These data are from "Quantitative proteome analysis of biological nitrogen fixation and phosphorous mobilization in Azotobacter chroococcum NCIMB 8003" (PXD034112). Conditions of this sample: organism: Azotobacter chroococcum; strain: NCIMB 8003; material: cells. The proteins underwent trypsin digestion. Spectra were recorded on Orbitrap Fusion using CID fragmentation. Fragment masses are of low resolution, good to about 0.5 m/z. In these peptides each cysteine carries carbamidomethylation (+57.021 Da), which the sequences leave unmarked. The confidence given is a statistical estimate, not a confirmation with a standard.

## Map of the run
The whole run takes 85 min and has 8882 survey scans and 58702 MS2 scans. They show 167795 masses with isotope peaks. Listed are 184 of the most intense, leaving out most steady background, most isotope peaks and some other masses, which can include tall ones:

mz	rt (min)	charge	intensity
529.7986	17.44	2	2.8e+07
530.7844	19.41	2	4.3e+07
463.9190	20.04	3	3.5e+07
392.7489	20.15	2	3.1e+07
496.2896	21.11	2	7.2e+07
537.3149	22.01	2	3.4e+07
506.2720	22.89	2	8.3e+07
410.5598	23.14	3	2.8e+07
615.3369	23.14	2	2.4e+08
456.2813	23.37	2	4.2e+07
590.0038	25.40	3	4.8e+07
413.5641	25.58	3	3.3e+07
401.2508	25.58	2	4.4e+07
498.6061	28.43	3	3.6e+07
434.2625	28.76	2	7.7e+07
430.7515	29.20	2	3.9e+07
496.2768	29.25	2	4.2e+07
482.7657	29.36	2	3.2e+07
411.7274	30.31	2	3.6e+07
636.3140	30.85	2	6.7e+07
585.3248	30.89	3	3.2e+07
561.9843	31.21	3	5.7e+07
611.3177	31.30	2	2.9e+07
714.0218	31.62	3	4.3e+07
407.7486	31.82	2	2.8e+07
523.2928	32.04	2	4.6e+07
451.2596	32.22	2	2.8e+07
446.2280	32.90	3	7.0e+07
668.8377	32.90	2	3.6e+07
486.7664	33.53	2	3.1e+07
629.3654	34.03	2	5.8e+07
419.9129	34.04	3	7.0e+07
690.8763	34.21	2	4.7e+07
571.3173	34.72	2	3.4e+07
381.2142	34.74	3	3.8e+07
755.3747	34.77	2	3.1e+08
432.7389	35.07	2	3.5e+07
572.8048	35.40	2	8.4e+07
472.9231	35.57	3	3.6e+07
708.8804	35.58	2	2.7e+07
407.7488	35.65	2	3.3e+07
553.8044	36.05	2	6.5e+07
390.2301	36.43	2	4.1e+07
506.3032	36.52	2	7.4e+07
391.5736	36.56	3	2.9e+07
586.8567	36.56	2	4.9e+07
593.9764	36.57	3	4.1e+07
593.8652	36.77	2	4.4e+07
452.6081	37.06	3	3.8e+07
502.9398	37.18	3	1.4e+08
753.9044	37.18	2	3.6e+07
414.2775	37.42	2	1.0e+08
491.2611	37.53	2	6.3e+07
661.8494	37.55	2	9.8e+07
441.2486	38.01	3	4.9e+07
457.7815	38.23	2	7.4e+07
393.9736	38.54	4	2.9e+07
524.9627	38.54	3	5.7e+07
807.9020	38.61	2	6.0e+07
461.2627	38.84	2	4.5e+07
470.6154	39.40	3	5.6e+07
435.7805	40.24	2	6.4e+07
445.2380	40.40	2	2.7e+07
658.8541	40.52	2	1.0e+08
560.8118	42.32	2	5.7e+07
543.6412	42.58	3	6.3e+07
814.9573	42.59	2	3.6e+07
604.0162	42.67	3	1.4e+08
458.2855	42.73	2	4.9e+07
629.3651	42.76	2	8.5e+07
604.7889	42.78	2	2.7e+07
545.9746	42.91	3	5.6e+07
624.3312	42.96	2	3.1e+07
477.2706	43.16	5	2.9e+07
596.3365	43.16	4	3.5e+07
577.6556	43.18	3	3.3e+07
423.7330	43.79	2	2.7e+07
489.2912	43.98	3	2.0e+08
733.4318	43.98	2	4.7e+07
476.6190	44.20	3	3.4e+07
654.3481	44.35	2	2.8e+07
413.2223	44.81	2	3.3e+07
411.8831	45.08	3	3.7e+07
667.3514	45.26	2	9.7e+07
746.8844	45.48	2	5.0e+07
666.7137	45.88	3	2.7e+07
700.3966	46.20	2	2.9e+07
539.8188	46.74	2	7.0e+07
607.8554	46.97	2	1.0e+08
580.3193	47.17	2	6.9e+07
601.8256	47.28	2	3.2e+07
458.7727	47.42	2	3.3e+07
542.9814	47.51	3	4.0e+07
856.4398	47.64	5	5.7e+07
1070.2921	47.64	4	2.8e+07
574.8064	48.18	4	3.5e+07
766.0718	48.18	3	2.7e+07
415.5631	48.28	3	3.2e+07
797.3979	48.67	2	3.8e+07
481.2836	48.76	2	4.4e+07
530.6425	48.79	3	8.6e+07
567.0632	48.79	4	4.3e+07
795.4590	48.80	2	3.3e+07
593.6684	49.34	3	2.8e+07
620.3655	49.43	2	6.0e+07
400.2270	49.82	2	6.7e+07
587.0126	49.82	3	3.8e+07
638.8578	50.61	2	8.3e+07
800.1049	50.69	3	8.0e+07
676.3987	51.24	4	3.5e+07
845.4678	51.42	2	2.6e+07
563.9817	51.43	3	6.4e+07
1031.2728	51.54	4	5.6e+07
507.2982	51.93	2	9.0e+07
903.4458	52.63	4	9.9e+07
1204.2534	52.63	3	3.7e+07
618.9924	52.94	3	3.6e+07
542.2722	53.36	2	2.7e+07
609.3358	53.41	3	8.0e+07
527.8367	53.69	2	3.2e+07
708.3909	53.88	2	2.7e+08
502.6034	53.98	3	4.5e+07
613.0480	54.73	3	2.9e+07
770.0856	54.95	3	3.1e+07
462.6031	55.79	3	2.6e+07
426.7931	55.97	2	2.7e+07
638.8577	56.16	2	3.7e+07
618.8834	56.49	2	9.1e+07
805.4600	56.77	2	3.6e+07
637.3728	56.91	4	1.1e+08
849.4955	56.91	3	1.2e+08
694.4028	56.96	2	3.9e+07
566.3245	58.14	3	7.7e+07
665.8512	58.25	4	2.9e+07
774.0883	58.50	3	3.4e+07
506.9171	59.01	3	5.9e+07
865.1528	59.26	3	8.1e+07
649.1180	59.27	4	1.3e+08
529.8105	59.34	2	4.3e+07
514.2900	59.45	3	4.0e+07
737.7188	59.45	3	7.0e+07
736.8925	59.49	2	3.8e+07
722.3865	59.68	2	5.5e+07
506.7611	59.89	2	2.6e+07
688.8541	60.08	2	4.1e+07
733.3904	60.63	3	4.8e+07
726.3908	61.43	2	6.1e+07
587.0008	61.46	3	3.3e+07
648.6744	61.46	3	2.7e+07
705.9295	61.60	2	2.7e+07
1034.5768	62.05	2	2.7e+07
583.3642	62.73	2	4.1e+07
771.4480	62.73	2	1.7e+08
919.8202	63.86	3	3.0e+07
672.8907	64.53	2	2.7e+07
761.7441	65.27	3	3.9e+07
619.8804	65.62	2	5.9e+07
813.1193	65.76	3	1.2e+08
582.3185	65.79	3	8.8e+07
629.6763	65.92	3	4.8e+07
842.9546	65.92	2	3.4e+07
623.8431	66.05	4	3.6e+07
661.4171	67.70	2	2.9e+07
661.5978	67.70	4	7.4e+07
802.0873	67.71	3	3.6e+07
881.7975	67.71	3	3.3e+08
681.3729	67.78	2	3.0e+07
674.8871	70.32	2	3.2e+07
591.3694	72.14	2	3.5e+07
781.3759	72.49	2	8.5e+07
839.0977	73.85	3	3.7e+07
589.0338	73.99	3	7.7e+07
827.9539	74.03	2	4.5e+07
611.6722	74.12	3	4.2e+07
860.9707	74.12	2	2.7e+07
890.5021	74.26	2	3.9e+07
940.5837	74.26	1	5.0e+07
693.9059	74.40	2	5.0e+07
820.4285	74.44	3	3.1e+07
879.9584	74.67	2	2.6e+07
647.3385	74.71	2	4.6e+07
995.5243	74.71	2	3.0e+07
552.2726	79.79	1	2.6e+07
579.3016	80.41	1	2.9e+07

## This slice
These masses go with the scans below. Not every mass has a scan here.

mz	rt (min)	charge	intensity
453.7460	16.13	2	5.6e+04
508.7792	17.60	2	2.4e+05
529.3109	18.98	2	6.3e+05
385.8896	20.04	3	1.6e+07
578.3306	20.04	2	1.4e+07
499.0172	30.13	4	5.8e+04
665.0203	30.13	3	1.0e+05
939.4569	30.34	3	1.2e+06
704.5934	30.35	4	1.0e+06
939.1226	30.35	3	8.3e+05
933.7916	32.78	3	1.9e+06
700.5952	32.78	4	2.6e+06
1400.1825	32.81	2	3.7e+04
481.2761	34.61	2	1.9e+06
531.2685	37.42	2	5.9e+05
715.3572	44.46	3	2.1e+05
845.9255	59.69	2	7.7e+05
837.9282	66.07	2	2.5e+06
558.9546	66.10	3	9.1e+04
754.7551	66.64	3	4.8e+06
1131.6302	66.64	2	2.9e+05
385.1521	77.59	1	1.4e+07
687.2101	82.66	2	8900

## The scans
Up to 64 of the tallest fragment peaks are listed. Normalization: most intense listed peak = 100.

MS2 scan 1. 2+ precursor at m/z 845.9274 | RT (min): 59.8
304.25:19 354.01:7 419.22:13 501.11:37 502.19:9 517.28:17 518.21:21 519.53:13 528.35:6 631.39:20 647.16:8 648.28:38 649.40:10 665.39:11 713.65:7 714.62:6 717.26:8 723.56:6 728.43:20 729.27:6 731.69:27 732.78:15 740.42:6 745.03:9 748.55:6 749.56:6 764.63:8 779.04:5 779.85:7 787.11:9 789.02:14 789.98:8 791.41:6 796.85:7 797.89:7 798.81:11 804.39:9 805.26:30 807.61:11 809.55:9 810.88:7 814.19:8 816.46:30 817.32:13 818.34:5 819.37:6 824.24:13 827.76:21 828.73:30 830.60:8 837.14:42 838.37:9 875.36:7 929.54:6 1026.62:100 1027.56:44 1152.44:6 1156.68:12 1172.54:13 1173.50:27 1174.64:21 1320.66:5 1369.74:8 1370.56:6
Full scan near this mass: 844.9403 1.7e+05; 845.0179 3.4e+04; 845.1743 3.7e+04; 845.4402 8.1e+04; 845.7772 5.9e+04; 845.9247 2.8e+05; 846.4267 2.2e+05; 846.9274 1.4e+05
Suggested sequence: QGGQFM[Oxidation]PLGQIVDER
Confidence in the match: 0.99
Annotation:
ion	m/z
y2	304.25
b4-NH3	354.01
y3	419.22
b5-NH3 or y4-NH3	501.11
y4 or b5	518.21
y5	631.39
b6-H2O	647.16
b6-NH3	648.28
b6-NH3 M+1	649.40
b6	665.39
y7	816.46
y7 M+1	817.32
precursor-H2O 2+	837.14
b8	875.36
y8	929.54
y9	1026.62
y9 M+1	1027.56
y10-NH3 or b11-NH3	1156.68
b11 or y10	1173.50
y11	1320.66
b13-H2O	1369.74

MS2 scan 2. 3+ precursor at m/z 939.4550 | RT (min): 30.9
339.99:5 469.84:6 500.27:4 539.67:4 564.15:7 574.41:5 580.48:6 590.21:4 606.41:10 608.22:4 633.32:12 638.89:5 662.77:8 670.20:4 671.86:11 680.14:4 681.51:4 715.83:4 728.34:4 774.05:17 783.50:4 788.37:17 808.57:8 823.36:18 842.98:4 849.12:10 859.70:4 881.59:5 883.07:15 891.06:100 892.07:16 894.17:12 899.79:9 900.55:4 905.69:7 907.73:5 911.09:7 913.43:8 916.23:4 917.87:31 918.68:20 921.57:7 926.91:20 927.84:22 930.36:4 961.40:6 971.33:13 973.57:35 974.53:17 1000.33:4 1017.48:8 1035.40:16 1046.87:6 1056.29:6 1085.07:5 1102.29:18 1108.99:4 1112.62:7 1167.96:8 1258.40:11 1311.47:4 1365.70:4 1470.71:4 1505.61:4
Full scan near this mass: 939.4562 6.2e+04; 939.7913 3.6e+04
Suggested sequence: SM[Oxidation]DNEENKAPPVEEQKGQ[Deamidated]TIEAQAR
Confidence in the match: 0.45
Could also be: SM[Oxidation]DNEENKAPPVEEQKGQTIEAQAR selected as M+1 0.25; SM[Oxidation]DNEENKAPPVEEQ[Deamidated]KGQTIEAQAR 0.15
Annotation for the leading candidate:
ion	m/z
y5	574.41
b11-H2O 2+	606.41
y7	788.37
y22 3+	823.36
y15 2+	842.98
b15-H2O 2+	849.12
y16 2+	891.06
y17-H2O 2+	917.87
y17 2+	926.91
y9	974.53
b9-H2O	1017.48
b9	1035.40
y20 2+	1112.62
y13-H2O	1470.71

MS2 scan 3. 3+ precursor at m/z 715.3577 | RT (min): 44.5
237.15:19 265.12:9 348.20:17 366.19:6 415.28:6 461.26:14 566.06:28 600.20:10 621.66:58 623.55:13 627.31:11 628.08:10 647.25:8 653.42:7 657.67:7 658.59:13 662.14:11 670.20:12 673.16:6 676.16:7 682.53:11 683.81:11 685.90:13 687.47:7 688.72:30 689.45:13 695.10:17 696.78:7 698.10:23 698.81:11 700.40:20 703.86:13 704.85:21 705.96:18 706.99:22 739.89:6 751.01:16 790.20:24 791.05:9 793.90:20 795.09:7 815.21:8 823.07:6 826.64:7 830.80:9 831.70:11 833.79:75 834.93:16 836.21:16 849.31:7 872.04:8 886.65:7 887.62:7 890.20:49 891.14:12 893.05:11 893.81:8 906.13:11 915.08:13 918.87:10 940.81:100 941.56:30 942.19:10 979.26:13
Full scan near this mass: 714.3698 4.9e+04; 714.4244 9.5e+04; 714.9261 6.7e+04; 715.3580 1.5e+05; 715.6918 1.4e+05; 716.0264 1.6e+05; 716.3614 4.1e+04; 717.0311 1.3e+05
Suggested sequence: TYTISTTMDLRDDAEKQR
Confidence in the match: 0.90
Annotation:
ion	m/z
a2	237.15
b2	265.12
b3-H2O	348.20
b3	366.19
b4-H2O	461.26
y9 2+ or b5	566.06
y10 2+	623.55
y11 2+	688.72
y13 2+	790.20
y14 2+	833.79
y15 2+	890.20
y16 2+	940.81

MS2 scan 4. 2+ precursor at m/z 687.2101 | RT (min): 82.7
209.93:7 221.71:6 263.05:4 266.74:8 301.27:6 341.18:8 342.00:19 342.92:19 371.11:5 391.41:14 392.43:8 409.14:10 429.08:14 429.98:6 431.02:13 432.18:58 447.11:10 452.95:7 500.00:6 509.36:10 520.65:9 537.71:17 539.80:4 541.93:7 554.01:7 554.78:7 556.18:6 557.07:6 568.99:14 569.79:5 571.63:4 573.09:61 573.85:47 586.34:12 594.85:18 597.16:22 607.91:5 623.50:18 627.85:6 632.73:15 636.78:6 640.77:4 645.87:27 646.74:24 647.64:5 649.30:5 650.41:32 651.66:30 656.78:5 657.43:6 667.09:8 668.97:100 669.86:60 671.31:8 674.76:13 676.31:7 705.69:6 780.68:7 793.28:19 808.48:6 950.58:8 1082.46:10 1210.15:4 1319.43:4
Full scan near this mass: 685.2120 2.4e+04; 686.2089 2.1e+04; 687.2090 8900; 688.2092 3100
Suggested sequence: unassigned

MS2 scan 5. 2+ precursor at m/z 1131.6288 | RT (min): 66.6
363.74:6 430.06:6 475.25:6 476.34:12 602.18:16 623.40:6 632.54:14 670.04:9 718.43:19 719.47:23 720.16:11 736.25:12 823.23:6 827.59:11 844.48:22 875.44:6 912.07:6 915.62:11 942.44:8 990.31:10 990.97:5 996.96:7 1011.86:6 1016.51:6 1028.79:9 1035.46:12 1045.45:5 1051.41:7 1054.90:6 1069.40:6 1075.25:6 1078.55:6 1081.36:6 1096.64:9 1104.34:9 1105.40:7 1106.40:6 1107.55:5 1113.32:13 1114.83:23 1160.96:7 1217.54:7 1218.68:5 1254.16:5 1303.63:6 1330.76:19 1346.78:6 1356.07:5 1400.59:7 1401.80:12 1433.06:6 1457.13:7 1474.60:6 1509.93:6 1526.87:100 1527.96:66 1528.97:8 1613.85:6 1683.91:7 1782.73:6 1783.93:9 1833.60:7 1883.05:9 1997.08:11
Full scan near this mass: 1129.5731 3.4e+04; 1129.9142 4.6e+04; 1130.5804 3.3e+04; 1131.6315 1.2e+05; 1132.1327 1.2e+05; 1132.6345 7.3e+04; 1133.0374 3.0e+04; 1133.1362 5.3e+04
Suggested sequence: QHNISGVPVLSNGDLVGIVTSR
Confidence in the match: 0.90
Annotation:
ion	m/z
b4-H2O	475.25
b4-NH3	476.34
y6	632.54
b7-H2O	718.43
b7-NH3	719.47
b7	736.25
y8	844.48
y9-NH3 or y19 2+	942.44
y20-H2O 2+	990.31
y10	1016.51
b10	1045.45
y12	1217.54
b13	1303.63
y13	1330.76
b14-H2O	1400.59
b14-NH3	1401.80
y15-NH3	1509.93
y15	1526.87
y15 M+1	1527.96
b16-NH3	1613.85
b18-NH3	1783.93
y19	1883.05
y20	1997.08

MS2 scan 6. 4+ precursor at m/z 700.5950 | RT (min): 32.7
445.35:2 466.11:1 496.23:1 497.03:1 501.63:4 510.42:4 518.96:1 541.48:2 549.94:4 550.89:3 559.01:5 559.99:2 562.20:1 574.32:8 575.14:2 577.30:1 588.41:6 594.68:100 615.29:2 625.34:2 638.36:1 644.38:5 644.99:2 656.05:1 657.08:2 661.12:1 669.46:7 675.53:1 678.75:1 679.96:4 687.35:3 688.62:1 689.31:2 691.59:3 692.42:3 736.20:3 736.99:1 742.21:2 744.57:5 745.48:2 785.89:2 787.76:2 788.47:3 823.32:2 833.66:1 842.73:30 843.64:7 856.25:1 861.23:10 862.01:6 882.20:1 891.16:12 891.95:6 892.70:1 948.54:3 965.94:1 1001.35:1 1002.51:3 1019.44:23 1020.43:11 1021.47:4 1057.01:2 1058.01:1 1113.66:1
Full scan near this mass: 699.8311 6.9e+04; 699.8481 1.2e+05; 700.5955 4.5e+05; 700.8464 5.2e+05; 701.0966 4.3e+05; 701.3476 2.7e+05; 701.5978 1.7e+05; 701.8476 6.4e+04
Suggested sequence: SMDNEENKAPPVEEQKGQTIEAQAR
Confidence in the match: 0.99
Annotation:
ion	m/z
y4	445.35
y5	574.32
y5 M+1	575.14
y16 3+	594.68
y6-H2O	669.46
y12 2+	679.96
y6	687.35
y13 2+	744.57
y7	788.47
y15 2+	842.73
y23 3+	861.23
y16 2+	891.16
b8	948.54
b9	1019.44
b9 M+1	1020.43
b19 2+	1057.01

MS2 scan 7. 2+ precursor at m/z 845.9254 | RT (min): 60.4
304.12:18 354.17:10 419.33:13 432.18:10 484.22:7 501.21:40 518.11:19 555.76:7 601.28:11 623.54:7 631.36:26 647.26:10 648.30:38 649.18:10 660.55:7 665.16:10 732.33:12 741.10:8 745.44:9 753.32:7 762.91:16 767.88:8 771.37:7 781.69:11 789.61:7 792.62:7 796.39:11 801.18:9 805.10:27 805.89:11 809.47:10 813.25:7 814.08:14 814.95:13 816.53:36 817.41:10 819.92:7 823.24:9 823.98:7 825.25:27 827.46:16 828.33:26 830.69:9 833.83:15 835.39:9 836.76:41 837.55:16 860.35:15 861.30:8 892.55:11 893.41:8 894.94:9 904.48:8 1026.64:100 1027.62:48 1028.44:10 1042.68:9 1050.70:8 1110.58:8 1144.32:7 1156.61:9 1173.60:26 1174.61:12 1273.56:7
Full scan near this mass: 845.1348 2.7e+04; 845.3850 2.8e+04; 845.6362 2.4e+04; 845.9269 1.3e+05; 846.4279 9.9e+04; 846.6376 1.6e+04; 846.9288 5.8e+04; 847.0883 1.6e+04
Same precursor as scan 1. Shared peaks include scan 1's b6, y2, y3, y5, y7 and y9.
Suggested sequence: QGGQFM[Oxidation]PLGQIVDER
Confidence in the match: 0.99
Annotation:
ion	m/z
y2	304.12
b4-NH3	354.17
y3	419.33
b5-NH3 or y4-NH3	501.21
b5 or y4	518.11
y5	631.36
b6-H2O	647.26
b6-NH3	648.30
b6-NH3 M+1	649.18
b6	665.16
y13 2+	753.32
y7	816.53
y7 M+1	817.41
precursor-H2O 2+	836.76
a9	904.48
y9	1026.64
y9 M+1	1027.62
b11-NH3 or y10-NH3	1156.61
y10 or b11	1173.60

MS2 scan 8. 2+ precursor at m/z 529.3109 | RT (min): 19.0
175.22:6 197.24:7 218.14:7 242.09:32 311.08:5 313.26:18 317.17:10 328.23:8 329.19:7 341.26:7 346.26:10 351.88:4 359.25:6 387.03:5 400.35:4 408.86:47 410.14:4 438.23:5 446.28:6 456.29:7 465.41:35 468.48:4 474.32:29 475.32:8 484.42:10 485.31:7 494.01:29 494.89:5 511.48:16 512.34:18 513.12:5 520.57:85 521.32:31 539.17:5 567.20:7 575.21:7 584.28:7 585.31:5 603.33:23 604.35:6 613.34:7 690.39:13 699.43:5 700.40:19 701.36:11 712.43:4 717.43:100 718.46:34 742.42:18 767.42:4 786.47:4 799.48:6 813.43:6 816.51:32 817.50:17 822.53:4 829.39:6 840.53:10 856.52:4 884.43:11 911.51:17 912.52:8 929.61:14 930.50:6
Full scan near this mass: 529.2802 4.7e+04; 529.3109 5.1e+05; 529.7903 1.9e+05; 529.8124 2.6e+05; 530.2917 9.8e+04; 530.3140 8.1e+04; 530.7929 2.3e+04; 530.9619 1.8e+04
Suggested sequence: AGLVNEKQAK
Confidence in the match: 0.99
Annotation:
ion	m/z
y2	218.14
b3	242.09
a4	313.26
y3-H2O	328.23
b4	341.26
y3	346.26
y6 2+	359.25
y7 2+	408.86
b5-NH3	438.23
y8 2+	465.41
y4	474.32
y4 M+1	475.32
y9 2+	494.01
precursor-H2O 2+	520.57
b6	584.28
y5	603.33
y5 M+1	604.35
y6-H2O	699.43
y6-NH3	700.40
y6-NH3 M+1	701.36
b7	712.43
y6	717.43
y6 M+1	718.46
y7-NH3	799.48
y7	816.51
y7 M+1	817.50
b8-H2O	822.53
b8	840.53
b9	911.51
y8	929.61
y8 M+1	930.50

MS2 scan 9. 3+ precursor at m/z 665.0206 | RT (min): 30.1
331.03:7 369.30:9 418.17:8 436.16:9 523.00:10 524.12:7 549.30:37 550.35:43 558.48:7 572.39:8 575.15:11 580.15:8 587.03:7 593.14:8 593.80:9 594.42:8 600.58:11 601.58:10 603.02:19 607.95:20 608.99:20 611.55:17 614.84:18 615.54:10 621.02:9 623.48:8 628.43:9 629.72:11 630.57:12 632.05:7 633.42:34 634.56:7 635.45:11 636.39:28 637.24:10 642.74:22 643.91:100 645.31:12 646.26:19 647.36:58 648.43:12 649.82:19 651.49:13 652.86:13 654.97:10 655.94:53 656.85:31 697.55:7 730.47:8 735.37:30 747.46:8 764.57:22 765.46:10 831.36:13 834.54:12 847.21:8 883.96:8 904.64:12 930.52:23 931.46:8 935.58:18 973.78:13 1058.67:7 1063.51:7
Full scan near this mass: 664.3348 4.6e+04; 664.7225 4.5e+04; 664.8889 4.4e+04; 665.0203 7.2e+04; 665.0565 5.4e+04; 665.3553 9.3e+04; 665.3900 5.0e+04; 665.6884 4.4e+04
Suggested sequence: IRNAQM[Oxidation]AEKTVVSMPSSK
Confidence in the match: 0.90
Annotation:
ion	m/z
y5	549.30
b11-H2O 2+	621.02
y12-H2O 2+	623.48
y6	636.39
y6 M+1	637.24
b6	730.47
y7	735.37
y8	834.54
b8	930.52
b8 M+1	931.46
y9	935.58
b9	1058.67
y10	1063.51

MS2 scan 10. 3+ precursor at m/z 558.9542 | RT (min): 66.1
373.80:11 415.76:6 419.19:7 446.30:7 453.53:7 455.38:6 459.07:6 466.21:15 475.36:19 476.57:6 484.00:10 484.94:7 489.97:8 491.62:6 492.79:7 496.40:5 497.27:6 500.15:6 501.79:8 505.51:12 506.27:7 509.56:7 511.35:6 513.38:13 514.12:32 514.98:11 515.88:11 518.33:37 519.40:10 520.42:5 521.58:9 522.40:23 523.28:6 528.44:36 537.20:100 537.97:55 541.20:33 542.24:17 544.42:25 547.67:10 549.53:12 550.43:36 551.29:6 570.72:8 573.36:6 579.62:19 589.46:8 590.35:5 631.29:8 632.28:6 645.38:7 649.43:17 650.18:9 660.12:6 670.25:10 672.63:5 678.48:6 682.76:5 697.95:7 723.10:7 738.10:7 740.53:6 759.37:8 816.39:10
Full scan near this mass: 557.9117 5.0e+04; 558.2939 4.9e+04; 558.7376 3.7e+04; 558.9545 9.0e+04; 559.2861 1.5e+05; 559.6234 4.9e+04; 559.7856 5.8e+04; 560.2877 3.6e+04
Relative to scan 7, this peptide measures about 16.00 Da lighter. Recurring here: scan 7's y3 and y7. Moved by the same mass: scan 7's b6 to 649.43.
Suggested sequence: QGGQFMPLGQIVDER
Confidence in the match: 0.90
Annotation:
ion	m/z
b7 2+	373.80
y3	419.19
y9 2+	514.12
y4 or b5	518.33
y10 2+ or b11 2+	579.62
y5 or b6-H2O	631.29
b6	649.43
y6	759.37
y7	816.39

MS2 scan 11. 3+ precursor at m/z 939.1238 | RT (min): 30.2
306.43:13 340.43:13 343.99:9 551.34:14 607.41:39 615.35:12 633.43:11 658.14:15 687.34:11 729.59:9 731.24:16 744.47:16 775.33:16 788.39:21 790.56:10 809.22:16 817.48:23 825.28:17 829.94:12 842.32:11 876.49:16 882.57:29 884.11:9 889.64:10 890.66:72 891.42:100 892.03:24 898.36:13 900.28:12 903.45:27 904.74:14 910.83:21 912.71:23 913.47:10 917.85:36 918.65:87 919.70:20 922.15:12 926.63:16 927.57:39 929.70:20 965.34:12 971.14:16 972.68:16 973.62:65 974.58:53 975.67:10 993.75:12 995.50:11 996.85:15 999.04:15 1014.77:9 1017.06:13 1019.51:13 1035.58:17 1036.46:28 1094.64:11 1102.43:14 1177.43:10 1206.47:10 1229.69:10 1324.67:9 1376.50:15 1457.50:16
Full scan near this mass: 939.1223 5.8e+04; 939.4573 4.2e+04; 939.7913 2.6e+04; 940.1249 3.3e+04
Relative to scan 6, the neutral mass is about 16.00 Da heavier. Shared peaks include scan 6's y6, y7, y13 2+, y15 2+ and y16 2+. Shifted by that mass: scan 6's b9 to 1035.58.
Suggested sequence: SM[Oxidation]DNEENKAPPVEEQKGQTIEAQAR
Confidence in the match: 0.90
Annotation:
ion	m/z
y10 2+	551.34
y6	687.34
b13 2+	729.59
y13 2+	744.47
y7	788.39
y15 2+	842.32
y16 2+	891.42
b16 2+	922.15
y17 2+	926.63
y9	973.62
b18 2+	1014.77
b9	1035.58
y11 or b11	1229.69
b13	1457.50

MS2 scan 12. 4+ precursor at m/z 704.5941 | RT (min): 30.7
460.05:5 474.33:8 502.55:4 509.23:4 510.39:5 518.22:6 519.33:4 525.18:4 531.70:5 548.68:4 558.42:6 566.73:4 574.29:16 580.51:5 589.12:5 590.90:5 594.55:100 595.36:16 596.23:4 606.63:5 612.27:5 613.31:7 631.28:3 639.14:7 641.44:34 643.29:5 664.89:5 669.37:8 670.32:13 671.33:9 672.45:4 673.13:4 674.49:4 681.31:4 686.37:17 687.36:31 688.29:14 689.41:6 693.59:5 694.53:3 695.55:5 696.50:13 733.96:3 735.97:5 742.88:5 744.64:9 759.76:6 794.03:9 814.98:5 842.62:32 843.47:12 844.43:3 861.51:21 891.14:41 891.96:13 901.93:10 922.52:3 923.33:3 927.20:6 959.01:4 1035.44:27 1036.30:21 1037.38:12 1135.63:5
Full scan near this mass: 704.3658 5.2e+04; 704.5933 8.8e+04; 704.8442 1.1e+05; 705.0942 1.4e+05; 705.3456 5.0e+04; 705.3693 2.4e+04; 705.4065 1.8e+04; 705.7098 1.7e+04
Same neutral mass as scan 11, at another charge. The peaks in common include scan 11's b9, y6, y13 2+, y15 2+ and y16 2+.
Suggested sequence: SM[Oxidation]DNEENKAPPVEEQKGQTIEAQAR
Confidence in the match: 0.90
Annotation:
ion	m/z
y5	574.29
y16 3+	594.55
b12 2+	664.89
y6-H2O	669.37
y6-NH3	670.32
y6	687.36
y6 M+1	688.29
y13 2+	744.64
b14 2+ or y14 2+	794.03
y15 2+	842.62
y23 3+	861.51
y16 2+	891.14
b9	1035.44
b9 M+1	1036.30

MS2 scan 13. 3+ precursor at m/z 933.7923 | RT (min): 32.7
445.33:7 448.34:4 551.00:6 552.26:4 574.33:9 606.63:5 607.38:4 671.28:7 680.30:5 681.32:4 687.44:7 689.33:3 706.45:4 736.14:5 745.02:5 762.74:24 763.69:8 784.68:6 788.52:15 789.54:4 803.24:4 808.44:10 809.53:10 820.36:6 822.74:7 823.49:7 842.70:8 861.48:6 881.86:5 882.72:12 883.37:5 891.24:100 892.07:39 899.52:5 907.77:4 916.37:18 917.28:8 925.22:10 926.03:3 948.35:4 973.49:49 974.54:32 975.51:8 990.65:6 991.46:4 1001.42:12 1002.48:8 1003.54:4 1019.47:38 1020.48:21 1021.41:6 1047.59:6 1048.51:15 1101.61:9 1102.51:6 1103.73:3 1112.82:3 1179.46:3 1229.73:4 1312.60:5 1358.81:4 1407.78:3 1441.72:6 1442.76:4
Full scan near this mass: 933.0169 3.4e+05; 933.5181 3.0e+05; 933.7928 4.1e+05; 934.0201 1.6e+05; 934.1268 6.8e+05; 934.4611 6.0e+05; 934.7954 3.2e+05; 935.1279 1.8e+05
The same neutral mass as scan 6, at another charge and at about the same time. Recurring here: that scan's b8, b9, y4, y5, y6, y7, y15 2+ and y16 2+.
Suggested sequence: SMDNEENKAPPVEEQKGQTIEAQAR
Confidence in the match: 0.99
Annotation:
ion	m/z
y4	445.33
y5	574.33
y6	687.44
b6-NH3	689.33
y7	788.52
y7 M+1	789.54
b7-NH3	803.24
b7	820.36
y15 2+	842.70
y16 2+	891.24
y8-NH3	899.52
y8	916.37
y8 M+1	917.28
b8	948.35
y9	973.49
y9 M+1	974.54
y18 2+	990.65
b9-H2O	1001.42
b9-H2O M+1	1002.48
b9	1019.47
b9 M+1	1020.48
y19 2+	1047.59
y10	1101.61
y10 M+1	1102.51
y11	1229.73
b12	1312.60
y12	1358.81
b13	1441.72
b13 M+1	1442.76

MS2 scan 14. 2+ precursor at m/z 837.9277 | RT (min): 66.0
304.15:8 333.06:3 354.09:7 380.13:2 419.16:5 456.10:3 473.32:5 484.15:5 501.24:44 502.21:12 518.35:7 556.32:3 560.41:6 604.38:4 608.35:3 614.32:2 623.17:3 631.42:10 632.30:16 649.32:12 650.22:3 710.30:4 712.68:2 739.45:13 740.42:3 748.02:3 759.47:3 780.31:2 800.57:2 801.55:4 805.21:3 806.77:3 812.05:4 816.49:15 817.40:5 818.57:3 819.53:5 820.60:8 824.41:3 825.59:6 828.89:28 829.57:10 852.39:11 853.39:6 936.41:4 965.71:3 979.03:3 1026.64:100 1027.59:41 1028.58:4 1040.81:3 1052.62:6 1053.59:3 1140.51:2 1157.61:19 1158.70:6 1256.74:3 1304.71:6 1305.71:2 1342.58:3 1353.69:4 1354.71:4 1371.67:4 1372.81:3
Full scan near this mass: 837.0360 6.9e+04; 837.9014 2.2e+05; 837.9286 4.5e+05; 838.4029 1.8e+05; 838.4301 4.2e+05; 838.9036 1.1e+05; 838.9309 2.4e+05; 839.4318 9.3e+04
The same neutral mass as scan 10, at another charge and at about the same time. Shared peaks include that scan's b6, y3, y6 and y7.
Suggested sequence: QGGQFMPLGQIVDER
Confidence in the match: 0.98
Annotation:
ion	m/z
y2	304.15
y3	419.16
b5-NH3	501.24
b5-NH3 M+1	502.21
y5-NH3	614.32
y5	631.42
b6-NH3	632.30
b6	649.32
b6 M+1	650.22
y6	759.47
y7	816.49
y7 M+1	817.40
precursor-H2O 2+	828.89
y9	1026.64
y9 M+1	1027.59
y10 or b11	1157.61
b12	1256.74
y11	1304.71
y11 M+1	1305.71
b13-H2O	1353.69
b13-NH3	1354.71
b13	1371.67
b13 M+1	1372.81

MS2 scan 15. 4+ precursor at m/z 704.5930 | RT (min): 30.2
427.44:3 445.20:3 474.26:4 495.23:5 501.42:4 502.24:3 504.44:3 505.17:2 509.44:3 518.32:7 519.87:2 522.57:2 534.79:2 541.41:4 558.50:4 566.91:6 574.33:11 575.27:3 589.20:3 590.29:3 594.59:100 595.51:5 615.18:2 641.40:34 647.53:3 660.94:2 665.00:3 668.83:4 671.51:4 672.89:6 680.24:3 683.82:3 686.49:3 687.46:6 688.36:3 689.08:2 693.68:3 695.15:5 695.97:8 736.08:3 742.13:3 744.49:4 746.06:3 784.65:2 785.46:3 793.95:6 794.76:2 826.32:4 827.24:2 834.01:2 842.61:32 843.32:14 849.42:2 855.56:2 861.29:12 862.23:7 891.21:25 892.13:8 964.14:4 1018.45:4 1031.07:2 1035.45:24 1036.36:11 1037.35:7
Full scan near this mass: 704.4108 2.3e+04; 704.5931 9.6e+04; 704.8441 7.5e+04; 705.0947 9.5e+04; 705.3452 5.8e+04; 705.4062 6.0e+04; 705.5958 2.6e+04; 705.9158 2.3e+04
The same precursor as scan 12. Recurring here: scan 12's b9, y5, y6, y15 2+, y16 2+, y16 3+ and y23 3+.
Suggested sequence: SM[Oxidation]DNEENKAPPVEEQKGQTIEAQAR
Confidence in the match: 0.99
Annotation:
ion	m/z
y4	445.20
y5	574.33
y16 3+	594.59
y6	687.46
y6 M+1	688.36
y15 2+	842.61
y23 3+	861.29
y16 2+	891.21
b9	1035.45
b9 M+1	1036.36

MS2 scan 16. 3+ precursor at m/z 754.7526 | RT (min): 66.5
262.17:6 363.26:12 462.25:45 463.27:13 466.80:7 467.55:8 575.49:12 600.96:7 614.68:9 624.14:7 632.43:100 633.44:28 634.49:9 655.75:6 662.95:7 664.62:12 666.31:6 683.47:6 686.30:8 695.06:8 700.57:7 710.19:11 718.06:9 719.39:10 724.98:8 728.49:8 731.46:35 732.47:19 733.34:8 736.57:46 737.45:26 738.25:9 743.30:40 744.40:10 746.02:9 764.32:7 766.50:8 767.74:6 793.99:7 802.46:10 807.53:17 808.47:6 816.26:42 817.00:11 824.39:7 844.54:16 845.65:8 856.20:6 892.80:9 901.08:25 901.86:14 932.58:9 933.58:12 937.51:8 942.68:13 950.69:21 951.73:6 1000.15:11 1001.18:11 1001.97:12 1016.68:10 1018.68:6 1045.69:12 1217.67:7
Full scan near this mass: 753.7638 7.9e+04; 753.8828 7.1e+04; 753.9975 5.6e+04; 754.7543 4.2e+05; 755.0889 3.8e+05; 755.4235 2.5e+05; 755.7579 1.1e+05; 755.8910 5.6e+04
Same neutral mass as scan 5, in a different charge state and at about the same time. Recurring here: scan 5's b7, b10, y6, y8, y10 and y12.
Suggested sequence: QHNISGVPVLSNGDLVGIVTSR
Confidence in the match: 0.99
Annotation:
ion	m/z
y2	262.17
y3	363.26
y4	462.25
y4 M+1	463.27
b9 2+	466.80
y5	575.49
b12 2+	624.14
y6	632.43
y6 M+1	633.44
b14 2+	710.19
b7-NH3	719.39
y7	731.46
y7 M+1	732.47
b7	736.57
b7 M+1	737.45
b15 2+	766.50
b16 2+	816.26
y8	844.54
y8 M+1	845.65
b18 2+	901.08
b9	932.58
b19 2+	950.69
b20 2+	1001.18
y10	1016.68
b10	1045.69
y12	1217.67

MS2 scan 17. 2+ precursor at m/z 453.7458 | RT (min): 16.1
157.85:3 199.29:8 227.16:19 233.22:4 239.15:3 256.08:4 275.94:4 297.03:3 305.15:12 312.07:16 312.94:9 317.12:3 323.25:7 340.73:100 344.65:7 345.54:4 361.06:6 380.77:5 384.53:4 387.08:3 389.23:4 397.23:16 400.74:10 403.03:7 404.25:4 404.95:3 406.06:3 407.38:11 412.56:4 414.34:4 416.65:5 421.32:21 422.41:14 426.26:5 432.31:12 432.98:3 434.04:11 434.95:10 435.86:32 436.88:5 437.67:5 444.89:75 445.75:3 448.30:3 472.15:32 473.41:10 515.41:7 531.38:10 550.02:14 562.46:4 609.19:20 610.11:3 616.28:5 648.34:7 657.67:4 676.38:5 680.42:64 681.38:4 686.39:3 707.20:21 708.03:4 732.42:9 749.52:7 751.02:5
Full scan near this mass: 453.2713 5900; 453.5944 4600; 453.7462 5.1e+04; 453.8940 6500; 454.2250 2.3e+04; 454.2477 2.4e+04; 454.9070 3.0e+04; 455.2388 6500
Suggested sequence: LLAHCHR
Confidence in the match: 0.99
Annotation:
ion	m/z
a2	199.29
b2	227.16
y4 2+	305.15
y2	312.07
y5 2+	340.73
y6 2+	397.23
precursor-H2O 2+	444.89
y3	472.15
y4	609.19
y4 M+1	610.11
y5	680.42
y5 M+1	681.38
b6	732.42

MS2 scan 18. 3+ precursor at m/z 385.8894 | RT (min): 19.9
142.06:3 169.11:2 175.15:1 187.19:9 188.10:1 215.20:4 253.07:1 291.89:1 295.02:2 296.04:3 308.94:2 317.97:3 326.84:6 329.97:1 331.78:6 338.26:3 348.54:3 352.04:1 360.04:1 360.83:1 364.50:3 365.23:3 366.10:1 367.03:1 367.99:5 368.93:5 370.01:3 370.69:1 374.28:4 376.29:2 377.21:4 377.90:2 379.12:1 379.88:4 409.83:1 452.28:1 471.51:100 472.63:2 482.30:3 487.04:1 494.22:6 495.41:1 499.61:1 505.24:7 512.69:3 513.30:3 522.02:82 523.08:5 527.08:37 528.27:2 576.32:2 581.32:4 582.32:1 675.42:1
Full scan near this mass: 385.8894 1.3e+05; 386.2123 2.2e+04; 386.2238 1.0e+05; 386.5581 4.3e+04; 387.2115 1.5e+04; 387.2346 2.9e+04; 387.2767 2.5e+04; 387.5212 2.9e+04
Suggested sequence: LTGRPHGVYR
Confidence in the match: 0.75
Could also be: ITGRPHGVYR 0.25
Leucine and isoleucine cannot be told apart here.
Annotation for the leading candidate:
ion	m/z
a2	187.19
b2	215.20
b6 2+	331.78
y2	338.26
y8 2+	471.51
y4	494.22
y4 M+1	495.41
y9 2+	522.02

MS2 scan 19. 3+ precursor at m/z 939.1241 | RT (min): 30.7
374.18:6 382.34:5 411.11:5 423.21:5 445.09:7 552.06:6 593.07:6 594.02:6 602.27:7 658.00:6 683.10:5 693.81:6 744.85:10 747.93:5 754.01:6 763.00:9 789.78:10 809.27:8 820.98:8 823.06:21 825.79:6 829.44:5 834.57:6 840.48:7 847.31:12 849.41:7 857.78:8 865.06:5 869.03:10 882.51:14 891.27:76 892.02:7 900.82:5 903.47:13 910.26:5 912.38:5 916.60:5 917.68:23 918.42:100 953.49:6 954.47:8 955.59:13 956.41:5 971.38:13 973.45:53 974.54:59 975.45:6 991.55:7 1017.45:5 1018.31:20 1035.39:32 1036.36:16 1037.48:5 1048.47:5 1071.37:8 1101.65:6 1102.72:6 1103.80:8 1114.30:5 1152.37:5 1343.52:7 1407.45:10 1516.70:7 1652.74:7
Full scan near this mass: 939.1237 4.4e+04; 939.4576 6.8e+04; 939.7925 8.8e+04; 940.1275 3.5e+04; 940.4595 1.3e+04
Same precursor as scan 11. The peaks in common include that scan's b9, y9, y13 2+ and y16 2+.
Suggested sequence: SM[Oxidation]DNEENKAPPVEEQKGQTIEAQAR
Confidence in the match: 0.90
Annotation:
ion	m/z
y3	374.18
y4	445.09
b5	593.07
y13 2+	744.85
y22 3+	823.06
y16 2+	891.27
y8	916.60
y17-H2O 2+	917.68
y9-H2O	955.59
y9	973.45
b9-H2O	1017.45
b9-NH3	1018.31
b9	1035.39
b9 M+1	1036.36
y10	1101.65

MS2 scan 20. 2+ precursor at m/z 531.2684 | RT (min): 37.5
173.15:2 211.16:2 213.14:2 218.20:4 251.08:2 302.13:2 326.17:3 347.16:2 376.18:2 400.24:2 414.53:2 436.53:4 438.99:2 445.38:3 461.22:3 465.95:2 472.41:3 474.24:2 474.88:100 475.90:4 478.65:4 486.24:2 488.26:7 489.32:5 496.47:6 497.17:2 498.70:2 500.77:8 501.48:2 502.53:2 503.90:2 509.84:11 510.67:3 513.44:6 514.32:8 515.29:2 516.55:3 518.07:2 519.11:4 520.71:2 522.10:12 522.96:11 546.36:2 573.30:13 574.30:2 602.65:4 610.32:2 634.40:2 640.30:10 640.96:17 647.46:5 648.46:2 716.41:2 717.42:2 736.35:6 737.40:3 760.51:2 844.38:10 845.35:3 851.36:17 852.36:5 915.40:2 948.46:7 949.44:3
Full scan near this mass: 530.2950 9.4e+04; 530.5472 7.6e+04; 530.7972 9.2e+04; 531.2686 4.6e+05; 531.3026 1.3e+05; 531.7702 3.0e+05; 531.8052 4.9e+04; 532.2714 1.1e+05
Suggested sequence: LPDYPEEAK
Confidence in the match: 0.99
Annotation:
ion	m/z
y2	218.20
b3	326.17
y3	347.16
a4	461.22
y8 2+	474.88
precursor-H2O 2+	522.10
y5	573.30
y5 M+1	574.30
y6	736.35
y6 M+1	737.40
b7	844.38
b7 M+1	845.35
y7	851.36
y7 M+1	852.36
b8	915.40
y8	948.46
y8 M+1	949.44

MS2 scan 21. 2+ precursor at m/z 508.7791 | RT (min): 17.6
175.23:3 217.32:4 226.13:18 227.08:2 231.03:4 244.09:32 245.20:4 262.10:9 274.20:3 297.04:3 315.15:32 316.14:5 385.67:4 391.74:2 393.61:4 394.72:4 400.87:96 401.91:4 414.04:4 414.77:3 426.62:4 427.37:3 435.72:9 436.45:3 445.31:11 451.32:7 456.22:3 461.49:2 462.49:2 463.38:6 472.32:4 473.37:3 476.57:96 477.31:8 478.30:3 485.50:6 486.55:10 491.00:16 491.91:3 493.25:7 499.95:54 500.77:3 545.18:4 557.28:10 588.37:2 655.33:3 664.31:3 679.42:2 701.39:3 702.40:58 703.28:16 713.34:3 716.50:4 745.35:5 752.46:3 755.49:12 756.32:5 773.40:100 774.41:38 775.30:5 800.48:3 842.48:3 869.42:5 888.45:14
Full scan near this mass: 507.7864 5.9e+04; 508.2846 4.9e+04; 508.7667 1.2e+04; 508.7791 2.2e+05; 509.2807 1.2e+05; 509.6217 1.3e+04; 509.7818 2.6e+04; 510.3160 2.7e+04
Suggested sequence: SEVRTEAPK
Confidence in the match: 0.95
Annotation:
ion	m/z
y2-H2O	226.13
y2	244.09
y3	315.15
y7 2+	400.87
b8 2+	435.72
b4	472.32
precursor-H2O 2+	499.95
y6	701.39
b6	702.40
b6 M+1	703.28
a7	745.35
b7-H2O	755.49
b7	773.40
b7 M+1	774.41
y7	800.48
a8	842.48

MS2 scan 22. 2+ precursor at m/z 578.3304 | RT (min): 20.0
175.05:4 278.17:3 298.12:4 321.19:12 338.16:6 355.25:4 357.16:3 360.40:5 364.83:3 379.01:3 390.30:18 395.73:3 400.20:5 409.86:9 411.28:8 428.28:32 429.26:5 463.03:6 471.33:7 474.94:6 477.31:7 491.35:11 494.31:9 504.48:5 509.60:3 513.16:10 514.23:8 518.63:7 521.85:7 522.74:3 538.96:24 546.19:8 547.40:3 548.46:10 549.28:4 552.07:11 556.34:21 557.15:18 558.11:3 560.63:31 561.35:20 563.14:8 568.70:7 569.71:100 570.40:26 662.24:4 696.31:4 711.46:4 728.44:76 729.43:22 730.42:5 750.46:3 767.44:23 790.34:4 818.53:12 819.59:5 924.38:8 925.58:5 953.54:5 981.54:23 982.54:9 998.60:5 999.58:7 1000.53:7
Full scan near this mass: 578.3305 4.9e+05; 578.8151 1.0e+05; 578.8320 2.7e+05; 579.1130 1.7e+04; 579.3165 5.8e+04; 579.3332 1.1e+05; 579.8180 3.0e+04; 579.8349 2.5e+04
Suggested sequence: LTGRPHGVYR
Confidence in the match: 0.75
Could also be: ITGRPHGVYR 0.25
Leucine and isoleucine cannot be told apart here.
Annotation for the leading candidate:
ion	m/z
y1	175.05
y2-NH3	321.19
y2	338.16
y6 2+	364.83
a4	400.20
b8 2+	409.86
b4-NH3	411.28
b4	428.28
b4 M+1	429.26
y8 2+	471.33
y4-NH3	477.31
b9 2+	491.35
y4	494.31
y9 2+	521.85
precursor-H2O 2+	569.71
y6-NH3	711.46
y6	728.44
y6 M+1	729.43
b8	818.53
b8 M+1	819.59
a9	953.54
b9	981.54
b9 M+1	982.54

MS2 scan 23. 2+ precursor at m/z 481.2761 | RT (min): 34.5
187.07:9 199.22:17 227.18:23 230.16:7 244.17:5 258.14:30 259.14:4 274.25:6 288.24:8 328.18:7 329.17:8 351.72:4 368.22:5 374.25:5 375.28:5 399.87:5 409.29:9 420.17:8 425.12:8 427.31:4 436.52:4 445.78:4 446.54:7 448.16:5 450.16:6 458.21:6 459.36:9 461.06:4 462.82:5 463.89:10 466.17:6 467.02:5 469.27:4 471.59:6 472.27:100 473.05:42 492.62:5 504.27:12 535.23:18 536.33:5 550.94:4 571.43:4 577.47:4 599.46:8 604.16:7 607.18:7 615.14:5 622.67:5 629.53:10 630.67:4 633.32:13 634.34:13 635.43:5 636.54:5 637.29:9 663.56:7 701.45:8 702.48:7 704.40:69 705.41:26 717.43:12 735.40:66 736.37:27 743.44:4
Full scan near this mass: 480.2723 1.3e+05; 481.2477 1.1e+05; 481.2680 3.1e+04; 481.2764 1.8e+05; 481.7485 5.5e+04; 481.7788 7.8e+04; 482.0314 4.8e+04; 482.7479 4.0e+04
Suggested sequence: ILTVDGTSR
Confidence in the match: 0.99
Annotation:
ion	m/z
a2	199.22
b2	227.18
y2-H2O	244.17
b3	328.18
b4-H2O	409.29
y4	420.17
b4	427.31
precursor-H2O 2+	472.27
y5	535.23
y5 M+1	536.33
b6	599.46
y6	634.34
y6 M+1	635.43
y7-H2O	717.43
y7	735.40
y7 M+1	736.37

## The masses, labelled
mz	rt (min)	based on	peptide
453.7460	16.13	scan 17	LLAHCHR
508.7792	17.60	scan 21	SEVRTEAPK
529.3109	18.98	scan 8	AGLVNEKQAK
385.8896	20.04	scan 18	LTGRPHGVYR (I or L uncertain)
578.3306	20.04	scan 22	LTGRPHGVYR (I or L uncertain)
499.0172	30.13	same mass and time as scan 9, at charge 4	IRNAQM[Oxidation]AEKTVVSMPSSK
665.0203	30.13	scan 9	IRNAQM[Oxidation]AEKTVVSMPSSK
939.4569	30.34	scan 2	SM[Oxidation]DNEENKAPPVEEQKGQ[Deamidated]TIEAQAR (modification uncertain)
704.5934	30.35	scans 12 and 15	SM[Oxidation]DNEENKAPPVEEQKGQTIEAQAR
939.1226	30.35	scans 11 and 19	SM[Oxidation]DNEENKAPPVEEQKGQTIEAQAR
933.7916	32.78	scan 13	SMDNEENKAPPVEEQKGQTIEAQAR
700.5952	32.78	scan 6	SMDNEENKAPPVEEQKGQTIEAQAR
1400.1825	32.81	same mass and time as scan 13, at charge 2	SMDNEENKAPPVEEQKGQTIEAQAR
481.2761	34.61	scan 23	ILTVDGTSR
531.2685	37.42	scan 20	LPDYPEEAK
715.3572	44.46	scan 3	TYTISTTMDLRDDAEKQR
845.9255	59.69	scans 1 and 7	QGGQFM[Oxidation]PLGQIVDER
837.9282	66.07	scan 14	QGGQFMPLGQIVDER
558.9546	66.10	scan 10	QGGQFMPLGQIVDER
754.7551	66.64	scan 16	QHNISGVPVLSNGDLVGIVTSR
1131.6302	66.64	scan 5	QHNISGVPVLSNGDLVGIVTSR
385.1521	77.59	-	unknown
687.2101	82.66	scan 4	unknown